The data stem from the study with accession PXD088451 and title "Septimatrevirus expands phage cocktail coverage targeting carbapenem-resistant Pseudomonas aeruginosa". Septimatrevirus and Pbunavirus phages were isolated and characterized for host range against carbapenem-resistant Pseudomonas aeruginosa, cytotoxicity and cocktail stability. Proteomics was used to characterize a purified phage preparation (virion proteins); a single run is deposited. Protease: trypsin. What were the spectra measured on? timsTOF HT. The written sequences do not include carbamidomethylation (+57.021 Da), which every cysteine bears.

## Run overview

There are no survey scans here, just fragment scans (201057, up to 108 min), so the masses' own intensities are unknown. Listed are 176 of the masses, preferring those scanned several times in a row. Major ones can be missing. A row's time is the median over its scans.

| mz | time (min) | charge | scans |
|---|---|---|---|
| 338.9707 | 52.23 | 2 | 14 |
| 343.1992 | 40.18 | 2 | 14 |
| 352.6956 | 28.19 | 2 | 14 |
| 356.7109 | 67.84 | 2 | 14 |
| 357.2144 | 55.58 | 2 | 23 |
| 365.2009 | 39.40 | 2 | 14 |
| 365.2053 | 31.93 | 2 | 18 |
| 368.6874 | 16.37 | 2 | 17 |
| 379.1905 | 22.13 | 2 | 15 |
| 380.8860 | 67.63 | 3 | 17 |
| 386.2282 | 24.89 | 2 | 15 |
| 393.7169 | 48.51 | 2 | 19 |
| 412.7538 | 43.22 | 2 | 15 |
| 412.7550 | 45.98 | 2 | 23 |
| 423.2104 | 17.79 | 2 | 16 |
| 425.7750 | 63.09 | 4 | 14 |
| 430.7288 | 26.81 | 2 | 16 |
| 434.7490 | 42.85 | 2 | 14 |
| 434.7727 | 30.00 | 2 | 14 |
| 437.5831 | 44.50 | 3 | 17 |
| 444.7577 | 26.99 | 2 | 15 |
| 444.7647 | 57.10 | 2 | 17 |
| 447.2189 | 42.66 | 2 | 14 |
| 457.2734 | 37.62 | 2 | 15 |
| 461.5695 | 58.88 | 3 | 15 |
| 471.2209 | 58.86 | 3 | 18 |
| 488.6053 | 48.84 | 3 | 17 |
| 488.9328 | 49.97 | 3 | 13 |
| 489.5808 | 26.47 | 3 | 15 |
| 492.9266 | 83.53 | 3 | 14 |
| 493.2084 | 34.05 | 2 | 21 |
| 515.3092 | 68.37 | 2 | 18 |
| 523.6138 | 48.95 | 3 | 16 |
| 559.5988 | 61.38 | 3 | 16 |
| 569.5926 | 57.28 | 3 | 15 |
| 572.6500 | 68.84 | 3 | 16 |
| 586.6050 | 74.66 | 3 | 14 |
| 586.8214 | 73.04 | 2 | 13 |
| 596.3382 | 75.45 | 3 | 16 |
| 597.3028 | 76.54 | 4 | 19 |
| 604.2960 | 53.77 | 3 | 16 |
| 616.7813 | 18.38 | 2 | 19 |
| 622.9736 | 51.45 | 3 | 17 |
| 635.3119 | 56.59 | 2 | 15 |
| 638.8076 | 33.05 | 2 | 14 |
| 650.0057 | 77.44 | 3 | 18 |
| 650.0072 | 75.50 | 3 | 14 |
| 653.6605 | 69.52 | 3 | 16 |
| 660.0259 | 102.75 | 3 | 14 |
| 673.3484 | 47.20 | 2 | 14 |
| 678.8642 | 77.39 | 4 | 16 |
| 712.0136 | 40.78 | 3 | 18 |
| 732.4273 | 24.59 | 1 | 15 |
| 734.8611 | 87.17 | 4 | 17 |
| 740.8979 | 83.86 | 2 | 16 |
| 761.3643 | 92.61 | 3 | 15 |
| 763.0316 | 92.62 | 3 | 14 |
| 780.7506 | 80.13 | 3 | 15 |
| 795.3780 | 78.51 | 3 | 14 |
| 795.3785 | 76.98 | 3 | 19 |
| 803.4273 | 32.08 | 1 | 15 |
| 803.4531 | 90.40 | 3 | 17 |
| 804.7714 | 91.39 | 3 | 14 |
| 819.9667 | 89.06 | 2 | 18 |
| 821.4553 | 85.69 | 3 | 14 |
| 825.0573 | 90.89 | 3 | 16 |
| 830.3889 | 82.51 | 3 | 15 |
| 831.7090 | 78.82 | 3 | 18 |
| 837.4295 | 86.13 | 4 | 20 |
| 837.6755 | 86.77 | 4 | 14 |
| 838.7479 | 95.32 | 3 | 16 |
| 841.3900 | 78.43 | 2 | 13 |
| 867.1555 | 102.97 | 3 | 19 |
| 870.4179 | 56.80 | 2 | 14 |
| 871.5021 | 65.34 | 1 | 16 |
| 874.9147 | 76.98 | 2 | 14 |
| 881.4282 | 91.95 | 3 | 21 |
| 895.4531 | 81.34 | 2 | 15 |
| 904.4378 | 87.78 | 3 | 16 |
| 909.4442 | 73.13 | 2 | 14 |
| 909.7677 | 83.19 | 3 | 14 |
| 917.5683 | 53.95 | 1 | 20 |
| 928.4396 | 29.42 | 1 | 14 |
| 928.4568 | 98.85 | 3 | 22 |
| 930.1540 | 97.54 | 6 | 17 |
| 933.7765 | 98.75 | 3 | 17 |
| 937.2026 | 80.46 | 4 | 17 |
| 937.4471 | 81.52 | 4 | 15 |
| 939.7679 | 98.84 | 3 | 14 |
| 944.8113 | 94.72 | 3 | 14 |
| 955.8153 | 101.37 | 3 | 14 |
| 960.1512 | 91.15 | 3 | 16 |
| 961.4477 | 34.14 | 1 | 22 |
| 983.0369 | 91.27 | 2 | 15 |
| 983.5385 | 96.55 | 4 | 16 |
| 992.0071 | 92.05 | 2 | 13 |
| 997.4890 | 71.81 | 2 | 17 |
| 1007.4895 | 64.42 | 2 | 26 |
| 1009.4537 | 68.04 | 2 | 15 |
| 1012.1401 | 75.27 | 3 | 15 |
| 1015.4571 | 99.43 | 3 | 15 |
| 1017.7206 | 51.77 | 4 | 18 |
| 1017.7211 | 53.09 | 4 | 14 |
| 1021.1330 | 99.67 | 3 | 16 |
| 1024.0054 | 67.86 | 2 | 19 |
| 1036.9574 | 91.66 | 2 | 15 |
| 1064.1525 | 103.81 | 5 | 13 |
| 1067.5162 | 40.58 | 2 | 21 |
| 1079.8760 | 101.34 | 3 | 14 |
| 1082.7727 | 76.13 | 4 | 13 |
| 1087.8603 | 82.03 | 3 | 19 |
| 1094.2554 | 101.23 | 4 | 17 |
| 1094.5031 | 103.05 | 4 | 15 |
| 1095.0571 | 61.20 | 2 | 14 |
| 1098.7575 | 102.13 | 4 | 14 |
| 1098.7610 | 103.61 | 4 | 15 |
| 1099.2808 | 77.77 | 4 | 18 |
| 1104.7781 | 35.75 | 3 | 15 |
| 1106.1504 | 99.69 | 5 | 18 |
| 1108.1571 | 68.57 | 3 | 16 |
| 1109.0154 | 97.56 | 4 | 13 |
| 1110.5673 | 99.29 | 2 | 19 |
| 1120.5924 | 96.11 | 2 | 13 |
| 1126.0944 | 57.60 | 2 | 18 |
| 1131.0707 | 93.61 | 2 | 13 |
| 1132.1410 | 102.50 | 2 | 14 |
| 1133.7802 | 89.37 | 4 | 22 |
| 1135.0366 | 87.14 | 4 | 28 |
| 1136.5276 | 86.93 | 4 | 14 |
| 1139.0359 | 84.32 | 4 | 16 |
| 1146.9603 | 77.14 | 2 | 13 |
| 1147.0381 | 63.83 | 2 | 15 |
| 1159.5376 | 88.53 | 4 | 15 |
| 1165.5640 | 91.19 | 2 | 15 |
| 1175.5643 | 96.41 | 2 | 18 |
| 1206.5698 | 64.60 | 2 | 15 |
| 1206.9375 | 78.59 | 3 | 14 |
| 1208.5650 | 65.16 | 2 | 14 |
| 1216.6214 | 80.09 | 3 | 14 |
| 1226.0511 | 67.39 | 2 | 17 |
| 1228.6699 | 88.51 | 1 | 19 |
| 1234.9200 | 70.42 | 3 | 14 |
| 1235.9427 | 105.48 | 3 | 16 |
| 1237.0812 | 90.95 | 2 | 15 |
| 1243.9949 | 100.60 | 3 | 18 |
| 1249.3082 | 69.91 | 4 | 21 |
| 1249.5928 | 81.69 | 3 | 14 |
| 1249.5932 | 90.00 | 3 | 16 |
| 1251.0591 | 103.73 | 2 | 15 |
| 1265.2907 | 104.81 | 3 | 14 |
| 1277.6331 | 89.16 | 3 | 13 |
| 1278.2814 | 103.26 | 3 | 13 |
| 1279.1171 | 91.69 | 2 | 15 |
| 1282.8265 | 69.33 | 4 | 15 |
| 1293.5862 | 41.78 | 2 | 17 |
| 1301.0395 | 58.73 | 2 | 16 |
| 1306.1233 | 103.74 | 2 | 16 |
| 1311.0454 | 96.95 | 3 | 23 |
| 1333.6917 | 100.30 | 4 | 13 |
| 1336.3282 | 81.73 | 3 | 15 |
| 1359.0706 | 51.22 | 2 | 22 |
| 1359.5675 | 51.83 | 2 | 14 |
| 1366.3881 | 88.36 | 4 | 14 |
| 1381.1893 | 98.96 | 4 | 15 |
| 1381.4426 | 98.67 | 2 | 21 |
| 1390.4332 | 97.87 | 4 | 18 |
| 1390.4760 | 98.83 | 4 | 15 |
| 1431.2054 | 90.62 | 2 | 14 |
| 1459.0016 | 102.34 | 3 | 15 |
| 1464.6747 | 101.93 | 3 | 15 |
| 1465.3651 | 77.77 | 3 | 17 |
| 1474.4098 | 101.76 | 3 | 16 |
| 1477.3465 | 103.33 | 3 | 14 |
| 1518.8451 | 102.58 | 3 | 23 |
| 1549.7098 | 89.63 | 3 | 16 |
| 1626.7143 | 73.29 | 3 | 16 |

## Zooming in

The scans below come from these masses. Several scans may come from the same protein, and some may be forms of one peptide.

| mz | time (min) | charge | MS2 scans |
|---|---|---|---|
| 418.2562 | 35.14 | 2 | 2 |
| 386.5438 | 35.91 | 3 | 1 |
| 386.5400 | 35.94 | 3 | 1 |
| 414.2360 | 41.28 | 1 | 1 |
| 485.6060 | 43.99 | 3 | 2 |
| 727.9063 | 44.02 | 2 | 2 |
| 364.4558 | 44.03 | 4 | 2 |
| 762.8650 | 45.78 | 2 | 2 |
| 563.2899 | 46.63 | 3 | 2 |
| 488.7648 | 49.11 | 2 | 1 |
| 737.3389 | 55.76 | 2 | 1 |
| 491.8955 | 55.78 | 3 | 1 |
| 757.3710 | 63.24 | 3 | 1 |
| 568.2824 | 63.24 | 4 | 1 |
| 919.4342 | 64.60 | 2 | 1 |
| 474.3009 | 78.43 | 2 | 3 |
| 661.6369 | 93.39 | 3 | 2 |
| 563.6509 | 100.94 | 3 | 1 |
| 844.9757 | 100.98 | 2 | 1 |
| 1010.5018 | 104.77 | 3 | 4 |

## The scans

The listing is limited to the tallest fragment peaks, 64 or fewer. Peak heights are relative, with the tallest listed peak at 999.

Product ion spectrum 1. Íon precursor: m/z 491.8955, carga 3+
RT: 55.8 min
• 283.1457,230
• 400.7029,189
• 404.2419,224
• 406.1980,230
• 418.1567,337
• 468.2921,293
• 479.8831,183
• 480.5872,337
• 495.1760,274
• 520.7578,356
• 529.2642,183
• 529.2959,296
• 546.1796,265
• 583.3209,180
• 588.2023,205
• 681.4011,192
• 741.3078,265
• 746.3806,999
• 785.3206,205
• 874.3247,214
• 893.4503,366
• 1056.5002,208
Sequence: SNDTYFYDLAHK
ID confidence: good, 90%
Alternatives: -
Interpreted peaks:
• 283.1457,230 "unassigned"
• 400.7029,189 "unassigned"
• 404.2419,224 "unassigned"
• 406.1980,230 "unassigned"
• 418.1567,337 "b4"
• 468.2921,293 "y4"
• 479.8831,183 "unassigned"
• 480.5872,337 "unassigned"
• 495.1760,274 "unassigned"
• 520.7578,356 "unassigned"
• 529.2642,183 "unassigned"
• 529.2959,296 "unassigned"
• 546.1796,265 "unassigned"
• 583.3209,180 "y5"
• 588.2023,205 "unassigned"
• 681.4011,192 "unassigned"
• 741.3078,265 "unassigned"
• 746.3806,999 "y6"
• 785.3206,205 "unassigned"
• 874.3247,214 "b7-NH3"
• 893.4503,366 "y7"
• 1056.5002,208 "unassigned"

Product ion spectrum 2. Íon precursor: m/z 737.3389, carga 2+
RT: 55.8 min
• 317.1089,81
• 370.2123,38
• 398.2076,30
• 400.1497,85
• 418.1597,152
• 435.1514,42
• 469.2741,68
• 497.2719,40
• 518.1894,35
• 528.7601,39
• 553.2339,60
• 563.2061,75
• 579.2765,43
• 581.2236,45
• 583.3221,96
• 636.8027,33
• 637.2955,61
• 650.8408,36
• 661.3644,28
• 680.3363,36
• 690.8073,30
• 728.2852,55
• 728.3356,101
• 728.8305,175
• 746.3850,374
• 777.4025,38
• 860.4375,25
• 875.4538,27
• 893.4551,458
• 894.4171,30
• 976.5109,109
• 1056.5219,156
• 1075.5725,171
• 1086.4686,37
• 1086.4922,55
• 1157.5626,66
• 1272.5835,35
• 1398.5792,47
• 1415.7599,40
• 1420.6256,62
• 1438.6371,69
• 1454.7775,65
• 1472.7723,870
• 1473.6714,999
Same neutral mass as scan 1, at another charge and at about the same time. The peaks in common include scan 1's b4, y5, y6 and y7.
Sequence: SNDTYFYDLAHK
ID confidence: firm, 99%
Alternatives: -
Interpreted peaks:
• 317.1089,81 "b3"
• 370.2123,38 "unassigned"
• 398.2076,30 "unassigned"
• 400.1497,85 "b4-H2O"
• 418.1597,152 "b4"
• 435.1514,42 "unassigned"
• 469.2741,68 "unassigned"
• 497.2719,40 "unassigned"
• 518.1894,35 "unassigned"
• 528.7601,39 "y8++"
• 553.2339,60 "unassigned"
• 563.2061,75 "b5-H2O"
• 579.2765,43 "y9++"
• 581.2236,45 "b5"
• 583.3221,96 "y5"
• 636.8027,33 "y10++"
• 637.2955,61 "unassigned"
• 650.8408,36 "unassigned"
• 661.3644,28 "unassigned"
• 680.3363,36 "unassigned"
• 690.8073,30 "unassigned"
• 728.2852,55 "b6"
• 728.3356,101 "precursor-H2O++"
• 728.8305,175 "precursor-NH3++"
• 746.3850,374 "y6"
• 777.4025,38 "unassigned"
• 860.4375,25 "unassigned"
• 875.4538,27 "y7-H2O"
• 893.4551,458 "y7"
• 894.4171,30 "unassigned"
• 976.5109,109 "unassigned"
• 1056.5219,156 "y8"
• 1075.5725,171 "unassigned"
• 1086.4686,37 "unassigned"
• 1086.4922,55 "unassigned"
• 1157.5626,66 "y9"
• 1272.5835,35 "y10"
• 1398.5792,47 "unassigned"
• 1415.7599,40 "unassigned"
• 1420.6256,62 "unassigned"
• 1438.6371,69 "unassigned"
• 1454.7775,65 "unassigned"
• 1472.7723,870 "unassigned"
• 1473.6714,999 "precursor"

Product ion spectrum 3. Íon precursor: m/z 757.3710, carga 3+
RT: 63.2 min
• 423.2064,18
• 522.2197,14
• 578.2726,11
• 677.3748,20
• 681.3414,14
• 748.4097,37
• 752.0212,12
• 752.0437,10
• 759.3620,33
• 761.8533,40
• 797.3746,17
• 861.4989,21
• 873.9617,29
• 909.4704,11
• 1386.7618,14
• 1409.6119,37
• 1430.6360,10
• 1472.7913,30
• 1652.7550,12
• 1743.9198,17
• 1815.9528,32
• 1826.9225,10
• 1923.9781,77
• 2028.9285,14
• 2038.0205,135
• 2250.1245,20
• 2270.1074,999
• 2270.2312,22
Sequence: TMNPDEARDHELLAGFQAVR
ID confidence: good, 90%
Alternatives: -
Interpreted peaks:
• 423.2064,18 "unassigned"
• 522.2197,14 "unassigned"
• 578.2726,11 "unassigned"
• 677.3748,20 "y6"
• 681.3414,14 "unassigned"
• 748.4097,37 "y7"
• 752.0212,12 "unassigned"
• 752.0437,10 "unassigned"
• 759.3620,33 "unassigned"
• 761.8533,40 "b13++"
• 797.3746,17 "b14++"
• 861.4989,21 "y8"
• 873.9617,29 "unassigned"
• 909.4704,11 "unassigned"
• 1386.7618,14 "unassigned"
• 1409.6119,37 "b12"
• 1430.6360,10 "unassigned"
• 1472.7913,30 "unassigned"
• 1652.7550,12 "unassigned"
• 1743.9198,17 "unassigned"
• 1815.9528,32 "unassigned"
• 1826.9225,10 "y16"
• 1923.9781,77 "y17"
• 2028.9285,14 "unassigned"
• 2038.0205,135 "y18"
• 2250.1245,20 "unassigned"
• 2270.1074,999 "precursor"
• 2270.2312,22 "unassigned"

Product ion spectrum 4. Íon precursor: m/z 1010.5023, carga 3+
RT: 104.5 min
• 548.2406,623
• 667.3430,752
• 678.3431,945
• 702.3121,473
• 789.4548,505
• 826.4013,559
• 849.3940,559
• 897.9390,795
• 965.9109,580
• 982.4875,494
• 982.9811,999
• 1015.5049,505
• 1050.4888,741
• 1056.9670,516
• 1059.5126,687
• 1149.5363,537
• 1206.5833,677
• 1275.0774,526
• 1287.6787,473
Sequence: none found

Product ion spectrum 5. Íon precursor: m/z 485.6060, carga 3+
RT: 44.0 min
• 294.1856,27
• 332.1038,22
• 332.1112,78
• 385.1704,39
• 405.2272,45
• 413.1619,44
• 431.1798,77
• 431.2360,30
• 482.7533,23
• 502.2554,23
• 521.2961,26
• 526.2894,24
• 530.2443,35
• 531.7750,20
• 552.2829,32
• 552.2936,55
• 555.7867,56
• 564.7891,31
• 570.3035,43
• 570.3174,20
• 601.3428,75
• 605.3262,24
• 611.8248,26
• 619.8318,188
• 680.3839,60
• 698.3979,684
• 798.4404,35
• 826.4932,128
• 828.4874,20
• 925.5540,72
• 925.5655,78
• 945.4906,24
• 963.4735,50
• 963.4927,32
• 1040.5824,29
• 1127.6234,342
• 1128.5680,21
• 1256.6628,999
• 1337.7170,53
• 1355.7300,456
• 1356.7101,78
Sequence: VVESDVKPGLHFK
ID confidence: firm, 99%
Alternatives: -
Interpreted peaks:
• 294.1856,27 "y2"
• 332.1038,22 "unassigned"
• 332.1112,78 "int(ESD)"
• 385.1704,39 "unassigned"
• 405.2272,45 "int(PGLH)"
• 413.1619,44 "unassigned"
• 431.1798,77 "int(VESD)"
• 431.2360,30 "y3"
• 482.7533,23 "unassigned"
• 502.2554,23 "unassigned"
• 521.2961,26 "unassigned"
• 526.2894,24 "unassigned"
• 530.2443,35 "b5"
• 531.7750,20 "unassigned"
• 552.2829,32 "unassigned"
• 552.2936,55 "int(PGLHF)"
• 555.7867,56 "unassigned"
• 564.7891,31 "unassigned"
• 570.3035,43 "unassigned"
• 570.3174,20 "unassigned"
• 601.3428,75 "y5"
• 605.3262,24 "unassigned"
• 611.8248,26 "unassigned"
• 619.8318,188 "y11-H2O++"
• 680.3839,60 "unassigned"
• 698.3979,684 "y6"
• 798.4404,35 "unassigned"
• 826.4932,128 "y7"
• 828.4874,20 "unassigned"
• 925.5540,72 "unassigned"
• 925.5655,78 "y8"
• 945.4906,24 "unassigned"
• 963.4735,50 "unassigned"
• 963.4927,32 "unassigned"
• 1040.5824,29 "y9"
• 1127.6234,342 "y10"
• 1128.5680,21 "unassigned"
• 1256.6628,999 "y11"
• 1337.7170,53 "y12-H2O"
• 1355.7300,456 "y12"
• 1356.7101,78 "unassigned"

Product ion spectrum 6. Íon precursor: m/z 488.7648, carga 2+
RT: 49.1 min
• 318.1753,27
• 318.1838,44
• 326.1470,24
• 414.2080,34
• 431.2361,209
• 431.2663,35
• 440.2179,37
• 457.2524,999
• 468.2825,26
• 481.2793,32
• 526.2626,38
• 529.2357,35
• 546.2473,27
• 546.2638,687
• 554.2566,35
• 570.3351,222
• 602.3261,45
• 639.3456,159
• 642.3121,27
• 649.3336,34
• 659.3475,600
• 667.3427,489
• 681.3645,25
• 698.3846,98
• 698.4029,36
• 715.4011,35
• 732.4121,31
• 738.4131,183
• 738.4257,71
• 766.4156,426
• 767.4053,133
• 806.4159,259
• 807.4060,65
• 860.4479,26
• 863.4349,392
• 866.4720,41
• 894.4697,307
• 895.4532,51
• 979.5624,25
Sequence: LGFIDQQR
ID confidence: firm, 99%
Alternatives: -
Interpreted peaks:
• 318.1753,27 "unassigned"
• 318.1838,44 "b3"
• 326.1470,24 "unassigned"
• 414.2080,34 "y3-NH3"
• 431.2361,209 "y3"
• 431.2663,35 "b4"
• 440.2179,37 "unassigned"
• 457.2524,999 "unassigned"
• 468.2825,26 "unassigned"
• 481.2793,32 "unassigned"
• 526.2626,38 "unassigned"
• 529.2357,35 "y4-NH3"
• 546.2473,27 "unassigned"
• 546.2638,687 "y4"
• 554.2566,35 "unassigned"
• 570.3351,222 "unassigned"
• 602.3261,45 "unassigned"
• 639.3456,159 "unassigned"
• 642.3121,27 "unassigned"
• 649.3336,34 "unassigned"
• 659.3475,600 "y5"
• 667.3427,489 "unassigned"
• 681.3645,25 "unassigned"
• 698.3846,98 "unassigned"
• 698.4029,36 "unassigned"
• 715.4011,35 "unassigned"
• 732.4121,31 "unassigned"
• 738.4131,183 "unassigned"
• 738.4257,71 "unassigned"
• 766.4156,426 "unassigned"
• 767.4053,133 "unassigned"
• 806.4159,259 "y6"
• 807.4060,65 "unassigned"
• 860.4479,26 "unassigned"
• 863.4349,392 "y7"
• 866.4720,41 "unassigned"
• 894.4697,307 "unassigned"
• 895.4532,51 "unassigned"
• 979.5624,25 "unassigned"

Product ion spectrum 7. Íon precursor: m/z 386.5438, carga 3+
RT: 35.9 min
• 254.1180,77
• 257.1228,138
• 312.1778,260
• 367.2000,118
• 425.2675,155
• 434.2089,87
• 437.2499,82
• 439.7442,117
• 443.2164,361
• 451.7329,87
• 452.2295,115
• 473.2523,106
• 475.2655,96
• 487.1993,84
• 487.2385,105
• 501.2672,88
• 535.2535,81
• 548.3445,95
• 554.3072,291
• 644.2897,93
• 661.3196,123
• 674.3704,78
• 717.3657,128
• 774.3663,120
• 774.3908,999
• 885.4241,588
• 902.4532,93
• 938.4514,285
Sequence: IAAQGYEIHR
ID confidence: firm, 99%
Alternatives: -
Interpreted peaks:
• 254.1180,77 "unassigned"
• 257.1228,138 "int(AQG)"
• 312.1778,260 "y2"
• 367.2000,118 "b4-NH3"
• 425.2675,155 "y3"
• 434.2089,87 "unassigned"
• 437.2499,82 "unassigned"
• 439.7442,117 "unassigned"
• 443.2164,361 "y7-NH3++"
• 451.7329,87 "y7++"
• 452.2295,115 "unassigned"
• 473.2523,106 "unassigned"
• 475.2655,96 "unassigned"
• 487.1993,84 "unassigned"
• 487.2385,105 "y8++"
• 501.2672,88 "unassigned"
• 535.2535,81 "unassigned"
• 548.3445,95 "unassigned"
• 554.3072,291 "y4"
• 644.2897,93 "unassigned"
• 661.3196,123 "unassigned"
• 674.3704,78 "unassigned"
• 717.3657,128 "y5"
• 774.3663,120 "unassigned"
• 774.3908,999 "y6"
• 885.4241,588 "y7-NH3"
• 902.4532,93 "y7"
• 938.4514,285 "unassigned"

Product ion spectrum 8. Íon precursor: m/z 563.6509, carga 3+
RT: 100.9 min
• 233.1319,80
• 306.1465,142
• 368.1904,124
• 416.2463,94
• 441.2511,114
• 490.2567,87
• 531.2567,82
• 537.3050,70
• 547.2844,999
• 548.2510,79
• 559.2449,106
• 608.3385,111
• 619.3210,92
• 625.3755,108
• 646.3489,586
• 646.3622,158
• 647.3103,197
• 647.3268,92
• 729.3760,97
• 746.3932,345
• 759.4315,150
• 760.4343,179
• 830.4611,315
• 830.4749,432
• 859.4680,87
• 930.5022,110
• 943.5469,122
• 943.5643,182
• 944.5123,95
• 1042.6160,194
Sequence: AYAAGNVVIALVGDLSR
ID confidence: firm, 99%
Alternatives: -
Interpreted peaks:
• 233.1319,80 "unassigned"
• 306.1465,142 "b3"
• 368.1904,124 "unassigned"
• 416.2463,94 "unassigned"
• 441.2511,114 "unassigned"
• 490.2567,87 "y4"
• 531.2567,82 "unassigned"
• 537.3050,70 "unassigned"
• 547.2844,999 "y5"
• 548.2510,79 "b6"
• 559.2449,106 "unassigned"
• 608.3385,111 "unassigned"
• 619.3210,92 "a7"
• 625.3755,108 "unassigned"
• 646.3489,586 "y6"
• 646.3622,158 "unassigned"
• 647.3103,197 "b7"
• 647.3268,92 "unassigned"
• 729.3760,97 "unassigned"
• 746.3932,345 "b8"
• 759.4315,150 "y7"
• 760.4343,179 "unassigned"
• 830.4611,315 "unassigned"
• 830.4749,432 "y8"
• 859.4680,87 "b9"
• 930.5022,110 "b10"
• 943.5469,122 "unassigned"
• 943.5643,182 "y9"
• 944.5123,95 "unassigned"
• 1042.6160,194 "y10"

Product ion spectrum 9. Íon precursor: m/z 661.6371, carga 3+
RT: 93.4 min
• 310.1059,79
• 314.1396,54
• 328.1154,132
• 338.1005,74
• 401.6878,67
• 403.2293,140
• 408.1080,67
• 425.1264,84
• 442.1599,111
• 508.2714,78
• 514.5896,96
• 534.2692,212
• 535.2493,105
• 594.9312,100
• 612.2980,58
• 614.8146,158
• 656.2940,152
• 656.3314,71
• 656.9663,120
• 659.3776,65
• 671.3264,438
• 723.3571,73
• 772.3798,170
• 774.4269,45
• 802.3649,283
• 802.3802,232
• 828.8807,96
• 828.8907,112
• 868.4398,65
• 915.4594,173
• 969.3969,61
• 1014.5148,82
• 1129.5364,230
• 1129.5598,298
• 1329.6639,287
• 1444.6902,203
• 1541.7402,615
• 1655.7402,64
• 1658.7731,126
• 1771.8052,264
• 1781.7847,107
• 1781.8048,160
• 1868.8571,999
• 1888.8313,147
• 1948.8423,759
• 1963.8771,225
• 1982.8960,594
Sequence: NPDDPDTVDVIMHMLDR
ID confidence: firm, 99%
Alternatives: -
From: Filaggrin-2 (FLG2, Q5D862, Homo sapiens), a common contaminant
Interpreted peaks:
• 310.1059,79 "b3-NH3"
• 314.1396,54 "unassigned"
• 328.1154,132 "int(PDD)"
• 338.1005,74 "unassigned"
• 401.6878,67 "y6++"
• 403.2293,140 "y3"
• 408.1080,67 "unassigned"
• 425.1264,84 "b4-NH3"
• 442.1599,111 "b4"
• 508.2714,78 "unassigned"
• 514.5896,96 "unassigned"
• 534.2692,212 "y4"
• 535.2493,105 "unassigned"
• 594.9312,100 "unassigned"
• 612.2980,58 "unassigned"
• 614.8146,158 "y10++"
• 656.2940,152 "unassigned"
• 656.3314,71 "y11-H2O++"
• 656.9663,120 "unassigned"
• 659.3776,65 "unassigned"
• 671.3264,438 "y5"
• 723.3571,73 "unassigned"
• 772.3798,170 "unassigned"
• 774.4269,45 "unassigned"
• 802.3649,283 "y6"
• 802.3802,232 "unassigned"
• 828.8807,96 "unassigned"
• 828.8907,112 "y14++"
• 868.4398,65 "unassigned"
• 915.4594,173 "y7"
• 969.3969,61 "b9"
• 1014.5148,82 "y8"
• 1129.5364,230 "unassigned"
• 1129.5598,298 "y9"
• 1329.6639,287 "y11"
• 1444.6902,203 "y12"
• 1541.7402,615 "y13"
• 1655.7402,64 "unassigned"
• 1658.7731,126 "unassigned"
• 1771.8052,264 "y15"
• 1781.7847,107 "unassigned"
• 1781.8048,160 "unassigned"
• 1868.8571,999 "y16"
• 1888.8313,147 "unassigned"
• 1948.8423,759 "unassigned"
• 1963.8771,225 "unassigned"
• 1982.8960,594 "precursor"

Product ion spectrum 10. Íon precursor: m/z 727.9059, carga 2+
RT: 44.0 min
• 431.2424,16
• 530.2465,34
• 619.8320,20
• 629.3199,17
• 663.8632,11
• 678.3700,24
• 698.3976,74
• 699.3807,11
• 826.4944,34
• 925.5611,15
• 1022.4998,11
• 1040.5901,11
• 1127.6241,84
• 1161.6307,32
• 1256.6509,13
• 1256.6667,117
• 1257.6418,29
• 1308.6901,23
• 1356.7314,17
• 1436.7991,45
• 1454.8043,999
Same neutral mass as scan 5, at another charge and at about the same time. The peaks in common include that scan's b5, y3, y6, y7, y8, y9, y10 and y11.
Sequence: VVESDVKPGLHFK
ID confidence: firm, 99%
Alternatives: -
Interpreted peaks:
• 431.2424,16 "y3"
• 530.2465,34 "b5"
• 619.8320,20 "y11-H2O++"
• 629.3199,17 "b6"
• 663.8632,11 "unassigned"
• 678.3700,24 "y12++"
• 698.3976,74 "y6"
• 699.3807,11 "unassigned"
• 826.4944,34 "y7"
• 925.5611,15 "y8"
• 1022.4998,11 "unassigned"
• 1040.5901,11 "y9"
• 1127.6241,84 "y10"
• 1161.6307,32 "b11"
• 1256.6509,13 "unassigned"
• 1256.6667,117 "y11"
• 1257.6418,29 "unassigned"
• 1308.6901,23 "b12"
• 1356.7314,17 "unassigned"
• 1436.7991,45 "unassigned"
• 1454.8043,999 "precursor"

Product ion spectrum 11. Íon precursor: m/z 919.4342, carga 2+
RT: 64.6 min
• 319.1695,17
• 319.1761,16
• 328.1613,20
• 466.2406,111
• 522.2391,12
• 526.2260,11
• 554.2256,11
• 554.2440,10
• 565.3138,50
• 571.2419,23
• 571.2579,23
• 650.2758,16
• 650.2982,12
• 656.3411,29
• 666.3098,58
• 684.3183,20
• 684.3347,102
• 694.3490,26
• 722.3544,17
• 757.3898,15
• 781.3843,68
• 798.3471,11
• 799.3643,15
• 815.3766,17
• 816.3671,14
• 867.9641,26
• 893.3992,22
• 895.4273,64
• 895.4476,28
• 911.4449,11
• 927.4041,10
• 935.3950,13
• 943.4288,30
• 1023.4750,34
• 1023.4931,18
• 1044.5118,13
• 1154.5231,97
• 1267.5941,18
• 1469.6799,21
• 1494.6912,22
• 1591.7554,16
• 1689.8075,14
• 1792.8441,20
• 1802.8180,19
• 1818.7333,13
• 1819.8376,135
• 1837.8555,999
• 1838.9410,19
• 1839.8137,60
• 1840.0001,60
Sequence: GGNVDQIMQNSEVFGSR
ID confidence: firm, 99%
Alternatives: -
Interpreted peaks:
• 319.1695,17 "y3"
• 319.1761,16 "unassigned"
• 328.1613,20 "b4"
• 466.2406,111 "y4"
• 522.2391,12 "unassigned"
• 526.2260,11 "unassigned"
• 554.2256,11 "b6-NH3"
• 554.2440,10 "unassigned"
• 565.3138,50 "y5"
• 571.2419,23 "b6"
• 571.2579,23 "unassigned"
• 650.2758,16 "unassigned"
• 650.2982,12 "unassigned"
• 656.3411,29 "unassigned"
• 666.3098,58 "b7-H2O"
• 684.3183,20 "unassigned"
• 684.3347,102 "b7"
• 694.3490,26 "y6"
• 722.3544,17 "unassigned"
• 757.3898,15 "unassigned"
• 781.3843,68 "y7"
• 798.3471,11 "b8-NH3"
• 799.3643,15 "unassigned"
• 815.3766,17 "b8"
• 816.3671,14 "unassigned"
• 867.9641,26 "unassigned"
• 893.3992,22 "unassigned"
• 895.4273,64 "y8"
• 895.4476,28 "unassigned"
• 911.4449,11 "unassigned"
• 927.4041,10 "unassigned"
• 935.3950,13 "unassigned"
• 943.4288,30 "b9"
• 1023.4750,34 "unassigned"
• 1023.4931,18 "y9"
• 1044.5118,13 "unassigned"
• 1154.5231,97 "y10"
• 1267.5941,18 "y11"
• 1469.6799,21 "unassigned"
• 1494.6912,22 "unassigned"
• 1591.7554,16 "y14-H2O"
• 1689.8075,14 "unassigned"
• 1792.8441,20 "unassigned"
• 1802.8180,19 "unassigned"
• 1818.7333,13 "unassigned"
• 1819.8376,135 "unassigned"
• 1837.8555,999 "precursor"
• 1838.9410,19 "unassigned"
• 1839.8137,60 "unassigned"
• 1840.0001,60 "unassigned"

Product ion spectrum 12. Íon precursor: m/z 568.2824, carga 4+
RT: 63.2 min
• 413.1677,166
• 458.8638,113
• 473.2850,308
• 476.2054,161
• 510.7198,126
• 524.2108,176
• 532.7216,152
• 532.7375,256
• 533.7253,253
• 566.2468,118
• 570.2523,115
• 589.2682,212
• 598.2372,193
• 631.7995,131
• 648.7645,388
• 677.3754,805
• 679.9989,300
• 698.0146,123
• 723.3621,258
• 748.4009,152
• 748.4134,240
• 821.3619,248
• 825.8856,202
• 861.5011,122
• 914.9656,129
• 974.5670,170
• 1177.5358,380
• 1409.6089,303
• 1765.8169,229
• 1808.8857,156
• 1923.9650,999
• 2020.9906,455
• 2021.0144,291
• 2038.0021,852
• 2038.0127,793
The same neutral mass as scan 3, in a different charge state and at about the same time. Shared peaks include that scan's b12, y6, y7, y8, y17 and y18.
Sequence: TMNPDEARDHELLAGFQAVR
ID confidence: good, 90%
Alternatives: -
Interpreted peaks:
• 413.1677,166 "int(PDEA)"
• 458.8638,113 "unassigned"
• 473.2850,308 "y4"
• 476.2054,161 "unassigned"
• 510.7198,126 "unassigned"
• 524.2108,176 "unassigned"
• 532.7216,152 "unassigned"
• 532.7375,256 "unassigned"
• 533.7253,253 "unassigned"
• 566.2468,118 "unassigned"
• 570.2523,115 "unassigned"
• 589.2682,212 "unassigned"
• 598.2372,193 "unassigned"
• 631.7995,131 "unassigned"
• 648.7645,388 "b11++"
• 677.3754,805 "y6"
• 679.9989,300 "y18+++"
• 698.0146,123 "unassigned"
• 723.3621,258 "unassigned"
• 748.4009,152 "unassigned"
• 748.4134,240 "y7"
• 821.3619,248 "unassigned"
• 825.8856,202 "b15++"
• 861.5011,122 "y8"
• 914.9656,129 "unassigned"
• 974.5670,170 "y9"
• 1177.5358,380 "unassigned"
• 1409.6089,303 "b12"
• 1765.8169,229 "unassigned"
• 1808.8857,156 "y16-H2O"
• 1923.9650,999 "y17"
• 2020.9906,455 "y18-NH3"
• 2021.0144,291 "unassigned"
• 2038.0021,852 "unassigned"
• 2038.0127,793 "y18"

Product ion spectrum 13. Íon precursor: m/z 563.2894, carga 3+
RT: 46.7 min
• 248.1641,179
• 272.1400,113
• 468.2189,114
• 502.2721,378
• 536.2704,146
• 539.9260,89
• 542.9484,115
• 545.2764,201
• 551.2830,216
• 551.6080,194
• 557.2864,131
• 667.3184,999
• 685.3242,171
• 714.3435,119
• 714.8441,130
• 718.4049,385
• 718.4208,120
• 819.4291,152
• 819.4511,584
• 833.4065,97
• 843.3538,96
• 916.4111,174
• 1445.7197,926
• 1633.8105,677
Sequence: ELGDRNPSTDEILTK
ID confidence: good, 90%
Alternatives: -
Interpreted peaks:
• 248.1641,179 "y2"
• 272.1400,113 "unassigned"
• 468.2189,114 "unassigned"
• 502.2721,378 "y9++"
• 536.2704,146 "unassigned"
• 539.9260,89 "unassigned"
• 542.9484,115 "unassigned"
• 545.2764,201 "unassigned"
• 551.2830,216 "unassigned"
• 551.6080,194 "unassigned"
• 557.2864,131 "precursor-H2O+++"
• 667.3184,999 "b6-H2O"
• 685.3242,171 "b6"
• 714.3435,119 "unassigned"
• 714.8441,130 "y13-NH3++"
• 718.4049,385 "y6"
• 718.4208,120 "unassigned"
• 819.4291,152 "unassigned"
• 819.4511,584 "y7"
• 833.4065,97 "unassigned"
• 843.3538,96 "unassigned"
• 916.4111,174 "unassigned"
• 1445.7197,926 "y13"
• 1633.8105,677 "unassigned"

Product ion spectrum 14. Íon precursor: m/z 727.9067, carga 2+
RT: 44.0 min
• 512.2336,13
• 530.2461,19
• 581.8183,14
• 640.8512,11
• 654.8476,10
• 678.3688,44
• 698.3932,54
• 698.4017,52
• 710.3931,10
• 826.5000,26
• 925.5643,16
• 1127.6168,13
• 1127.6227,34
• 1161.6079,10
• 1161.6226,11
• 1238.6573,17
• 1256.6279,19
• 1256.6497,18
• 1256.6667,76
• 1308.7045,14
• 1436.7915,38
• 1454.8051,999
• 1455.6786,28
The same precursor as scan 10 and at about the same time. The peaks in common include that scan's b11, b12, y6, y7, y8, y10, y11 and y12++.
Sequence: VVESDVKPGLHFK
ID confidence: firm, 99%
Alternatives: -
Interpreted peaks:
• 512.2336,13 "b5-H2O"
• 530.2461,19 "b5"
• 581.8183,14 "unassigned"
• 640.8512,11 "unassigned"
• 654.8476,10 "b12++"
• 678.3688,44 "y12++"
• 698.3932,54 "unassigned"
• 698.4017,52 "y6"
• 710.3931,10 "unassigned"
• 826.5000,26 "y7"
• 925.5643,16 "y8"
• 1127.6168,13 "unassigned"
• 1127.6227,34 "y10"
• 1161.6079,10 "unassigned"
• 1161.6226,11 "b11"
• 1238.6573,17 "y11-H2O"
• 1256.6279,19 "unassigned"
• 1256.6497,18 "unassigned"
• 1256.6667,76 "y11"
• 1308.7045,14 "b12"
• 1436.7915,38 "unassigned"
• 1454.8051,999 "precursor"
• 1455.6786,28 "unassigned"

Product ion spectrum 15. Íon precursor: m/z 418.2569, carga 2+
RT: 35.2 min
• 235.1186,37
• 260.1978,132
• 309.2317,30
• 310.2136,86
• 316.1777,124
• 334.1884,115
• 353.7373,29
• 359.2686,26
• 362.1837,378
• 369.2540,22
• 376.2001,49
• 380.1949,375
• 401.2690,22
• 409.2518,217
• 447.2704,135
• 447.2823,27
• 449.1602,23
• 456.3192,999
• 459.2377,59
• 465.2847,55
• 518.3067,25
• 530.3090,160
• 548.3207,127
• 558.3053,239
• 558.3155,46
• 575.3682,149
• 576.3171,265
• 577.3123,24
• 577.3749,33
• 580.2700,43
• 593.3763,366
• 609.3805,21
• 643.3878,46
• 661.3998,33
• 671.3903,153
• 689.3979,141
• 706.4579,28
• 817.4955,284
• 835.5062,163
Sequence: ELHPVLK
ID confidence: good, 95%
Alternatives: -
From: Filaggrin-2 (FLG2, Q5D862, Homo sapiens), a common contaminant
Interpreted peaks:
• 235.1186,37 "int(HP)"
• 260.1978,132 "y2"
• 309.2317,30 "unassigned"
• 310.2136,86 "int(PVL)"
• 316.1777,124 "unassigned"
• 334.1884,115 "int(HPV)"
• 353.7373,29 "y6++"
• 359.2686,26 "y3"
• 362.1837,378 "b3-H2O"
• 369.2540,22 "unassigned"
• 376.2001,49 "unassigned"
• 380.1949,375 "b3"
• 401.2690,22 "unassigned"
• 409.2518,217 "precursor-H2O++"
• 447.2704,135 "int(LHPV)"
• 447.2823,27 "unassigned"
• 449.1602,23 "unassigned"
• 456.3192,999 "y4"
• 459.2377,59 "b4-H2O"
• 465.2847,55 "unassigned"
• 518.3067,25 "unassigned"
• 530.3090,160 "unassigned"
• 548.3207,127 "a5"
• 558.3053,239 "b5-H2O"
• 558.3155,46 "unassigned"
• 575.3682,149 "unassigned"
• 576.3171,265 "b5"
• 577.3123,24 "unassigned"
• 577.3749,33 "unassigned"
• 580.2700,43 "unassigned"
• 593.3763,366 "y5"
• 609.3805,21 "unassigned"
• 643.3878,46 "unassigned"
• 661.3998,33 "unassigned"
• 671.3903,153 "b6-H2O"
• 689.3979,141 "b6"
• 706.4579,28 "y6"
• 817.4955,284 "unassigned"
• 835.5062,163 "precursor"

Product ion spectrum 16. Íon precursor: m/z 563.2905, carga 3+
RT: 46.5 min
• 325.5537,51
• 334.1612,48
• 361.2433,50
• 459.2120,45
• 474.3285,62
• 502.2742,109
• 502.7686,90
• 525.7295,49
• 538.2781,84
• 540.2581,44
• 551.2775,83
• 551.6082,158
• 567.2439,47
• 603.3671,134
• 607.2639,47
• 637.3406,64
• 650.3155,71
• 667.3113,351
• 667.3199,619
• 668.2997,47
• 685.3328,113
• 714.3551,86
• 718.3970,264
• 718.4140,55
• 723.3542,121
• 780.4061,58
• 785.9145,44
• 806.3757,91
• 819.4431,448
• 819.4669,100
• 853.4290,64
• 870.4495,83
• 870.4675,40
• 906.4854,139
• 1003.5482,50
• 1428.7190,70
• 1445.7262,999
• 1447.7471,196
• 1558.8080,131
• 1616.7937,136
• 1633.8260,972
Same precursor as scan 13 and at about the same time. The peaks in common include that scan's b6, y6, y7, y9++ and y13.
Sequence: ELGDRNPSTDEILTK
ID confidence: firm, 99%
Alternatives: -
Interpreted peaks:
• 325.5537,51 "unassigned"
• 334.1612,48 "b6-H2O++"
• 361.2433,50 "y3"
• 459.2120,45 "int(TDEI)"
• 474.3285,62 "y4"
• 502.2742,109 "y9++"
• 502.7686,90 "unassigned"
• 525.7295,49 "unassigned"
• 538.2781,84 "unassigned"
• 540.2581,44 "unassigned"
• 551.2775,83 "unassigned"
• 551.6082,158 "unassigned"
• 567.2439,47 "unassigned"
• 603.3671,134 "y5"
• 607.2639,47 "unassigned"
• 637.3406,64 "y11++"
• 650.3155,71 "unassigned"
• 667.3113,351 "unassigned"
• 667.3199,619 "b6-H2O"
• 668.2997,47 "b6-NH3"
• 685.3328,113 "b6"
• 714.3551,86 "y13-H2O++"
• 718.3970,264 "y6"
• 718.4140,55 "unassigned"
• 723.3542,121 "y13++"
• 780.4061,58 "unassigned"
• 785.9145,44 "unassigned"
• 806.3757,91 "unassigned"
• 819.4431,448 "y7"
• 819.4669,100 "unassigned"
• 853.4290,64 "unassigned"
• 870.4495,83 "unassigned"
• 870.4675,40 "unassigned"
• 906.4854,139 "y8"
• 1003.5482,50 "y9"
• 1428.7190,70 "y13-NH3"
• 1445.7262,999 "y13"
• 1447.7471,196 "unassigned"
• 1558.8080,131 "y14"
• 1616.7937,136 "unassigned"
• 1633.8260,972 "unassigned"

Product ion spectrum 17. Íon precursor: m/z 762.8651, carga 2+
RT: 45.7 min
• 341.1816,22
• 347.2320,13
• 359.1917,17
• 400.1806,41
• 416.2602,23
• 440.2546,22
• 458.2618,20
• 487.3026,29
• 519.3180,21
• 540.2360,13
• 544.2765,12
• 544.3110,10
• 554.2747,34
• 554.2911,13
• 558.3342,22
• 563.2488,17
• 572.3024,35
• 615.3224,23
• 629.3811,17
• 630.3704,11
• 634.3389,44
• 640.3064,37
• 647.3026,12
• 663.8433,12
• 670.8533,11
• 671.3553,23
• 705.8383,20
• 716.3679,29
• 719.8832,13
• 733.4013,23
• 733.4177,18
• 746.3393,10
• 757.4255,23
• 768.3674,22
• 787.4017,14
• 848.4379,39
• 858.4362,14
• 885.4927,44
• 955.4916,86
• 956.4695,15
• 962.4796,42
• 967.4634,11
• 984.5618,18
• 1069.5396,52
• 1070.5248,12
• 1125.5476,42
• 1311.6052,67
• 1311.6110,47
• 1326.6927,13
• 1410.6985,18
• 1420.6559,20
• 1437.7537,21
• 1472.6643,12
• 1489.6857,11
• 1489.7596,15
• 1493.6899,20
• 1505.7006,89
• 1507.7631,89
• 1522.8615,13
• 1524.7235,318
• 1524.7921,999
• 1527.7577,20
Sequence: NVGEYNDVDTASIK
ID confidence: firm, 99%
Alternatives: -
Interpreted peaks:
• 341.1816,22 "unassigned"
• 347.2320,13 "y3"
• 359.1917,17 "unassigned"
• 400.1806,41 "b4"
• 416.2602,23 "unassigned"
• 440.2546,22 "unassigned"
• 458.2618,20 "unassigned"
• 487.3026,29 "unassigned"
• 519.3180,21 "y5"
• 540.2360,13 "unassigned"
• 544.2765,12 "unassigned"
• 544.3110,10 "unassigned"
• 554.2747,34 "y10-H2O++"
• 554.2911,13 "unassigned"
• 558.3342,22 "unassigned"
• 563.2488,17 "b5"
• 572.3024,35 "unassigned"
• 615.3224,23 "unassigned"
• 629.3811,17 "unassigned"
• 630.3704,11 "unassigned"
• 634.3389,44 "y6"
• 640.3064,37 "unassigned"
• 647.3026,12 "y12-H2O++"
• 663.8433,12 "unassigned"
• 670.8533,11 "unassigned"
• 671.3553,23 "unassigned"
• 705.8383,20 "y13++"
• 716.3679,29 "unassigned"
• 719.8832,13 "unassigned"
• 733.4013,23 "y7"
• 733.4177,18 "unassigned"
• 746.3393,10 "unassigned"
• 757.4255,23 "unassigned"
• 768.3674,22 "unassigned"
• 787.4017,14 "unassigned"
• 848.4379,39 "y8"
• 858.4362,14 "unassigned"
• 885.4927,44 "unassigned"
• 955.4916,86 "unassigned"
• 956.4695,15 "unassigned"
• 962.4796,42 "y9"
• 967.4634,11 "unassigned"
• 984.5618,18 "unassigned"
• 1069.5396,52 "unassigned"
• 1070.5248,12 "unassigned"
• 1125.5476,42 "y10"
• 1311.6052,67 "y12"
• 1311.6110,47 "unassigned"
• 1326.6927,13 "unassigned"
• 1410.6985,18 "y13"
• 1420.6559,20 "unassigned"
• 1437.7537,21 "unassigned"
• 1472.6643,12 "unassigned"
• 1489.6857,11 "unassigned"
• 1489.7596,15 "unassigned"
• 1493.6899,20 "unassigned"
• 1505.7006,89 "unassigned"
• 1507.7631,89 "unassigned"
• 1522.8615,13 "unassigned"
• 1524.7235,318 "precursor"
• 1524.7921,999 "unassigned"
• 1527.7577,20 "unassigned"

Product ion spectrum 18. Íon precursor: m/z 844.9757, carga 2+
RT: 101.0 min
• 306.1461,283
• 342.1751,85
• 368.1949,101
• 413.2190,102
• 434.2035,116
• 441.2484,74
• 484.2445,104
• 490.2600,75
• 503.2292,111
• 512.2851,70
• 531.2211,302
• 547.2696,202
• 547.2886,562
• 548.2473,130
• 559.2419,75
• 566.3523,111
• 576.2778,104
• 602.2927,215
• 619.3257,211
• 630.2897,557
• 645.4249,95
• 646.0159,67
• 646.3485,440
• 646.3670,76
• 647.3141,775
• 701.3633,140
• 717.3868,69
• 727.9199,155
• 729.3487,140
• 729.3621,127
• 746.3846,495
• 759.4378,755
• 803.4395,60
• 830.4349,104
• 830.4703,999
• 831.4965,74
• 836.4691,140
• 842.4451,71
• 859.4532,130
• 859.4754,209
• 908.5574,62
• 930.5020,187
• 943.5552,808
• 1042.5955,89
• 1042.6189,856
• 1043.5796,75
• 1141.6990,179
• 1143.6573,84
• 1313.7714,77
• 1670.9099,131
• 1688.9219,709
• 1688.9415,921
The same neutral mass as scan 8, at another charge and at about the same time. Recurring here: that scan's b10, y4, y5, y6, y7, y8, y9 and y10.
Sequence: AYAAGNVVIALVGDLSR
ID confidence: firm, 99%
Alternatives: -
Interpreted peaks:
• 306.1461,283 "b3"
• 342.1751,85 "int(AGNV)"
• 368.1949,101 "unassigned"
• 413.2190,102 "unassigned"
• 434.2035,116 "b5"
• 441.2484,74 "unassigned"
• 484.2445,104 "unassigned"
• 490.2600,75 "y4"
• 503.2292,111 "unassigned"
• 512.2851,70 "unassigned"
• 531.2211,302 "b6-NH3"
• 547.2696,202 "unassigned"
• 547.2886,562 "y5"
• 548.2473,130 "b6"
• 559.2419,75 "unassigned"
• 566.3523,111 "unassigned"
• 576.2778,104 "unassigned"
• 602.2927,215 "unassigned"
• 619.3257,211 "unassigned"
• 630.2897,557 "b7-NH3"
• 645.4249,95 "unassigned"
• 646.0159,67 "unassigned"
• 646.3485,440 "y6"
• 646.3670,76 "unassigned"
• 647.3141,775 "b7"
• 701.3633,140 "unassigned"
• 717.3868,69 "unassigned"
• 727.9199,155 "y15++"
• 729.3487,140 "unassigned"
• 729.3621,127 "b8-NH3"
• 746.3846,495 "b8"
• 759.4378,755 "y7"
• 803.4395,60 "unassigned"
• 830.4349,104 "unassigned"
• 830.4703,999 "y8"
• 831.4965,74 "unassigned"
• 836.4691,140 "precursor-NH3++"
• 842.4451,71 "b9-NH3"
• 859.4532,130 "unassigned"
• 859.4754,209 "b9"
• 908.5574,62 "unassigned"
• 930.5020,187 "b10"
• 943.5552,808 "y9"
• 1042.5955,89 "unassigned"
• 1042.6189,856 "y10"
• 1043.5796,75 "b11"
• 1141.6990,179 "y11"
• 1143.6573,84 "unassigned"
• 1313.7714,77 "unassigned"
• 1670.9099,131 "unassigned"
• 1688.9219,709 "unassigned"
• 1688.9415,921 "precursor"

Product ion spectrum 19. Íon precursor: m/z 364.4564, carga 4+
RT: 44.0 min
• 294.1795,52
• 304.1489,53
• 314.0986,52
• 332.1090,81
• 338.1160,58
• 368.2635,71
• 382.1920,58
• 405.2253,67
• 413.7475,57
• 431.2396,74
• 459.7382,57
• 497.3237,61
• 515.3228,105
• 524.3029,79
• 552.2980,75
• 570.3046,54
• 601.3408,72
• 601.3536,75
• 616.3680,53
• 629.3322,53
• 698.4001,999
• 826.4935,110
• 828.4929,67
The same neutral mass as scan 5, at another charge and at about the same time. Recurring here: that scan's y2, y3, y5, y6 and y7.
Sequence: VVESDVKPGLHFK
ID confidence: good, 90%
Alternatives: -
Interpreted peaks:
• 294.1795,52 "y2"
• 304.1489,53 "unassigned"
• 314.0986,52 "int(ESD-H2O)"
• 332.1090,81 "int(ESD)"
• 338.1160,58 "unassigned"
• 368.2635,71 "unassigned"
• 382.1920,58 "unassigned"
• 405.2253,67 "int(PGLH)"
• 413.7475,57 "y7++"
• 431.2396,74 "y3"
• 459.7382,57 "unassigned"
• 497.3237,61 "unassigned"
• 515.3228,105 "unassigned"
• 524.3029,79 "unassigned"
• 552.2980,75 "unassigned"
• 570.3046,54 "unassigned"
• 601.3408,72 "y5"
• 601.3536,75 "unassigned"
• 616.3680,53 "unassigned"
• 629.3322,53 "unassigned"
• 698.4001,999 "y6"
• 826.4935,110 "y7"
• 828.4929,67 "unassigned"

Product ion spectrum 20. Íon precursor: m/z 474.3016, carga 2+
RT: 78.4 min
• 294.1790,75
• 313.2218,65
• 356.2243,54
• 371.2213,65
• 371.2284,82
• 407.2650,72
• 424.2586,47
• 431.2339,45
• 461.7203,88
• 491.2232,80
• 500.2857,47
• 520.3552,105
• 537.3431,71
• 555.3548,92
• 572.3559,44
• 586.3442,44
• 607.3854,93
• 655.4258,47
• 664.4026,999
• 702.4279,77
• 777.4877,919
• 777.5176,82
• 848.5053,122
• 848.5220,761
Sequence: VALGSLLFK
ID confidence: firm, 99%
Alternatives: -
Interpreted peaks:
• 294.1790,75 "y2"
• 313.2218,65 "unassigned"
• 356.2243,54 "unassigned"
• 371.2213,65 "unassigned"
• 371.2284,82 "int(LGSL)"
• 407.2650,72 "y3"
• 424.2586,47 "unassigned"
• 431.2339,45 "unassigned"
• 461.7203,88 "unassigned"
• 491.2232,80 "unassigned"
• 500.2857,47 "unassigned"
• 520.3552,105 "y4"
• 537.3431,71 "unassigned"
• 555.3548,92 "unassigned"
• 572.3559,44 "unassigned"
• 586.3442,44 "unassigned"
• 607.3854,93 "y5"
• 655.4258,47 "unassigned"
• 664.4026,999 "y6"
• 702.4279,77 "unassigned"
• 777.4877,919 "y7"
• 777.5176,82 "unassigned"
• 848.5053,122 "unassigned"
• 848.5220,761 "y8"

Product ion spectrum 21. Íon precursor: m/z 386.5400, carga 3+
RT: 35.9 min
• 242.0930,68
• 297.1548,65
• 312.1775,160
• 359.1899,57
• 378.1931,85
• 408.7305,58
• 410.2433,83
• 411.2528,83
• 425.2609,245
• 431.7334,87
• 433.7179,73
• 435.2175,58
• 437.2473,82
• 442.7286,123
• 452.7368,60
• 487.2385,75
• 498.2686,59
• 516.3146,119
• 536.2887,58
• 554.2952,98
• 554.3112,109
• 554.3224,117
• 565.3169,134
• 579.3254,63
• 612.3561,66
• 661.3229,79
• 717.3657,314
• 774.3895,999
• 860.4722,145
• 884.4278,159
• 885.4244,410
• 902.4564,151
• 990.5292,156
The same precursor as scan 7 and at about the same time. The peaks in common include that scan's y2, y3, y4, y5, y6, y7 and y8++.
Sequence: IAAQGYEIHR
ID confidence: firm, 99%
Alternatives: -
Interpreted peaks:
• 242.0930,68 "unassigned"
• 297.1548,65 "unassigned"
• 312.1775,160 "y2"
• 359.1899,57 "y5++"
• 378.1931,85 "unassigned"
• 408.7305,58 "unassigned"
• 410.2433,83 "unassigned"
• 411.2528,83 "unassigned"
• 425.2609,245 "y3"
• 431.7334,87 "unassigned"
• 433.7179,73 "unassigned"
• 435.2175,58 "unassigned"
• 437.2473,82 "unassigned"
• 442.7286,123 "y7-H2O++"
• 452.7368,60 "unassigned"
• 487.2385,75 "y8++"
• 498.2686,59 "unassigned"
• 516.3146,119 "unassigned"
• 536.2887,58 "y4-H2O"
• 554.2952,98 "unassigned"
• 554.3112,109 "y4"
• 554.3224,117 "unassigned"
• 565.3169,134 "unassigned"
• 579.3254,63 "unassigned"
• 612.3561,66 "unassigned"
• 661.3229,79 "unassigned"
• 717.3657,314 "y5"
• 774.3895,999 "y6"
• 860.4722,145 "unassigned"
• 884.4278,159 "y7-H2O"
• 885.4244,410 "y7-NH3"
• 902.4564,151 "y7"
• 990.5292,156 "unassigned"

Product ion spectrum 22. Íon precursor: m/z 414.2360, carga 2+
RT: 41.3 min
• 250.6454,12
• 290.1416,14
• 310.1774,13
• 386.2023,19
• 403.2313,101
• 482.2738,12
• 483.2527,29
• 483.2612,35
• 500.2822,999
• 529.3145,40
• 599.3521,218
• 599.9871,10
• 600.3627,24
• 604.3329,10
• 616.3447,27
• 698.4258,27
Sequence: EVVPLDR
ID confidence: firm, 99%
Alternatives: -
Interpreted peaks:
• 250.6454,12 "y4++"
• 290.1416,14 "y2"
• 310.1774,13 "b3-H2O"
• 386.2023,19 "y3-NH3"
• 403.2313,101 "y3"
• 482.2738,12 "y4-H2O"
• 483.2527,29 "y4-NH3"
• 483.2612,35 "unassigned"
• 500.2822,999 "y4"
• 529.3145,40 "unassigned"
• 599.3521,218 "y5"
• 599.9871,10 "unassigned"
• 600.3627,24 "unassigned"
• 604.3329,10 "unassigned"
• 616.3447,27 "unassigned"
• 698.4258,27 "y6"

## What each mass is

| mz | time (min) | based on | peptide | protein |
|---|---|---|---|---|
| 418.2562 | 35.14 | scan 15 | ELHPVLK | FLG2 of Homo sapiens, a contaminant |
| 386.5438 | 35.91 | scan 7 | IAAQGYEIHR | - |
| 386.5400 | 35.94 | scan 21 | IAAQGYEIHR | - |
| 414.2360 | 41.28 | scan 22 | EVVPLDR | - |
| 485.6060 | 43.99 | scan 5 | VVESDVKPGLHFK | - |
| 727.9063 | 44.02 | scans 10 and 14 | VVESDVKPGLHFK | - |
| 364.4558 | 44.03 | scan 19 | VVESDVKPGLHFK | - |
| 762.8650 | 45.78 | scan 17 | NVGEYNDVDTASIK | - |
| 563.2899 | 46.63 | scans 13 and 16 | ELGDRNPSTDEILTK | - |
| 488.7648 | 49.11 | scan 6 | LGFIDQQR | - |
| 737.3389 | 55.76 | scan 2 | SNDTYFYDLAHK | - |
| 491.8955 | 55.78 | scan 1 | SNDTYFYDLAHK | - |
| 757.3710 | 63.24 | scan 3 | TMNPDEARDHELLAGFQAVR | - |
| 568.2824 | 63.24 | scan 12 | TMNPDEARDHELLAGFQAVR | - |
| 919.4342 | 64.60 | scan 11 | GGNVDQIMQNSEVFGSR | - |
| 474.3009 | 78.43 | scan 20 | VALGSLLFK | - |
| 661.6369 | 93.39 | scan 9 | NPDDPDTVDVIMHMLDR | FLG2 of Homo sapiens, a contaminant |
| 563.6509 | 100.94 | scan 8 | AYAAGNVVIALVGDLSR | - |
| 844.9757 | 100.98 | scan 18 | AYAAGNVVIALVGDLSR | - |
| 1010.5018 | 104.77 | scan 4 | not assigned | - |

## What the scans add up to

- Scans 9 and 15: 2 peptides of Filaggrin-2 (FLG2, Q5D862, Homo sapiens), a common contaminant. These scans cover residues 40-63 of its 2391 residues.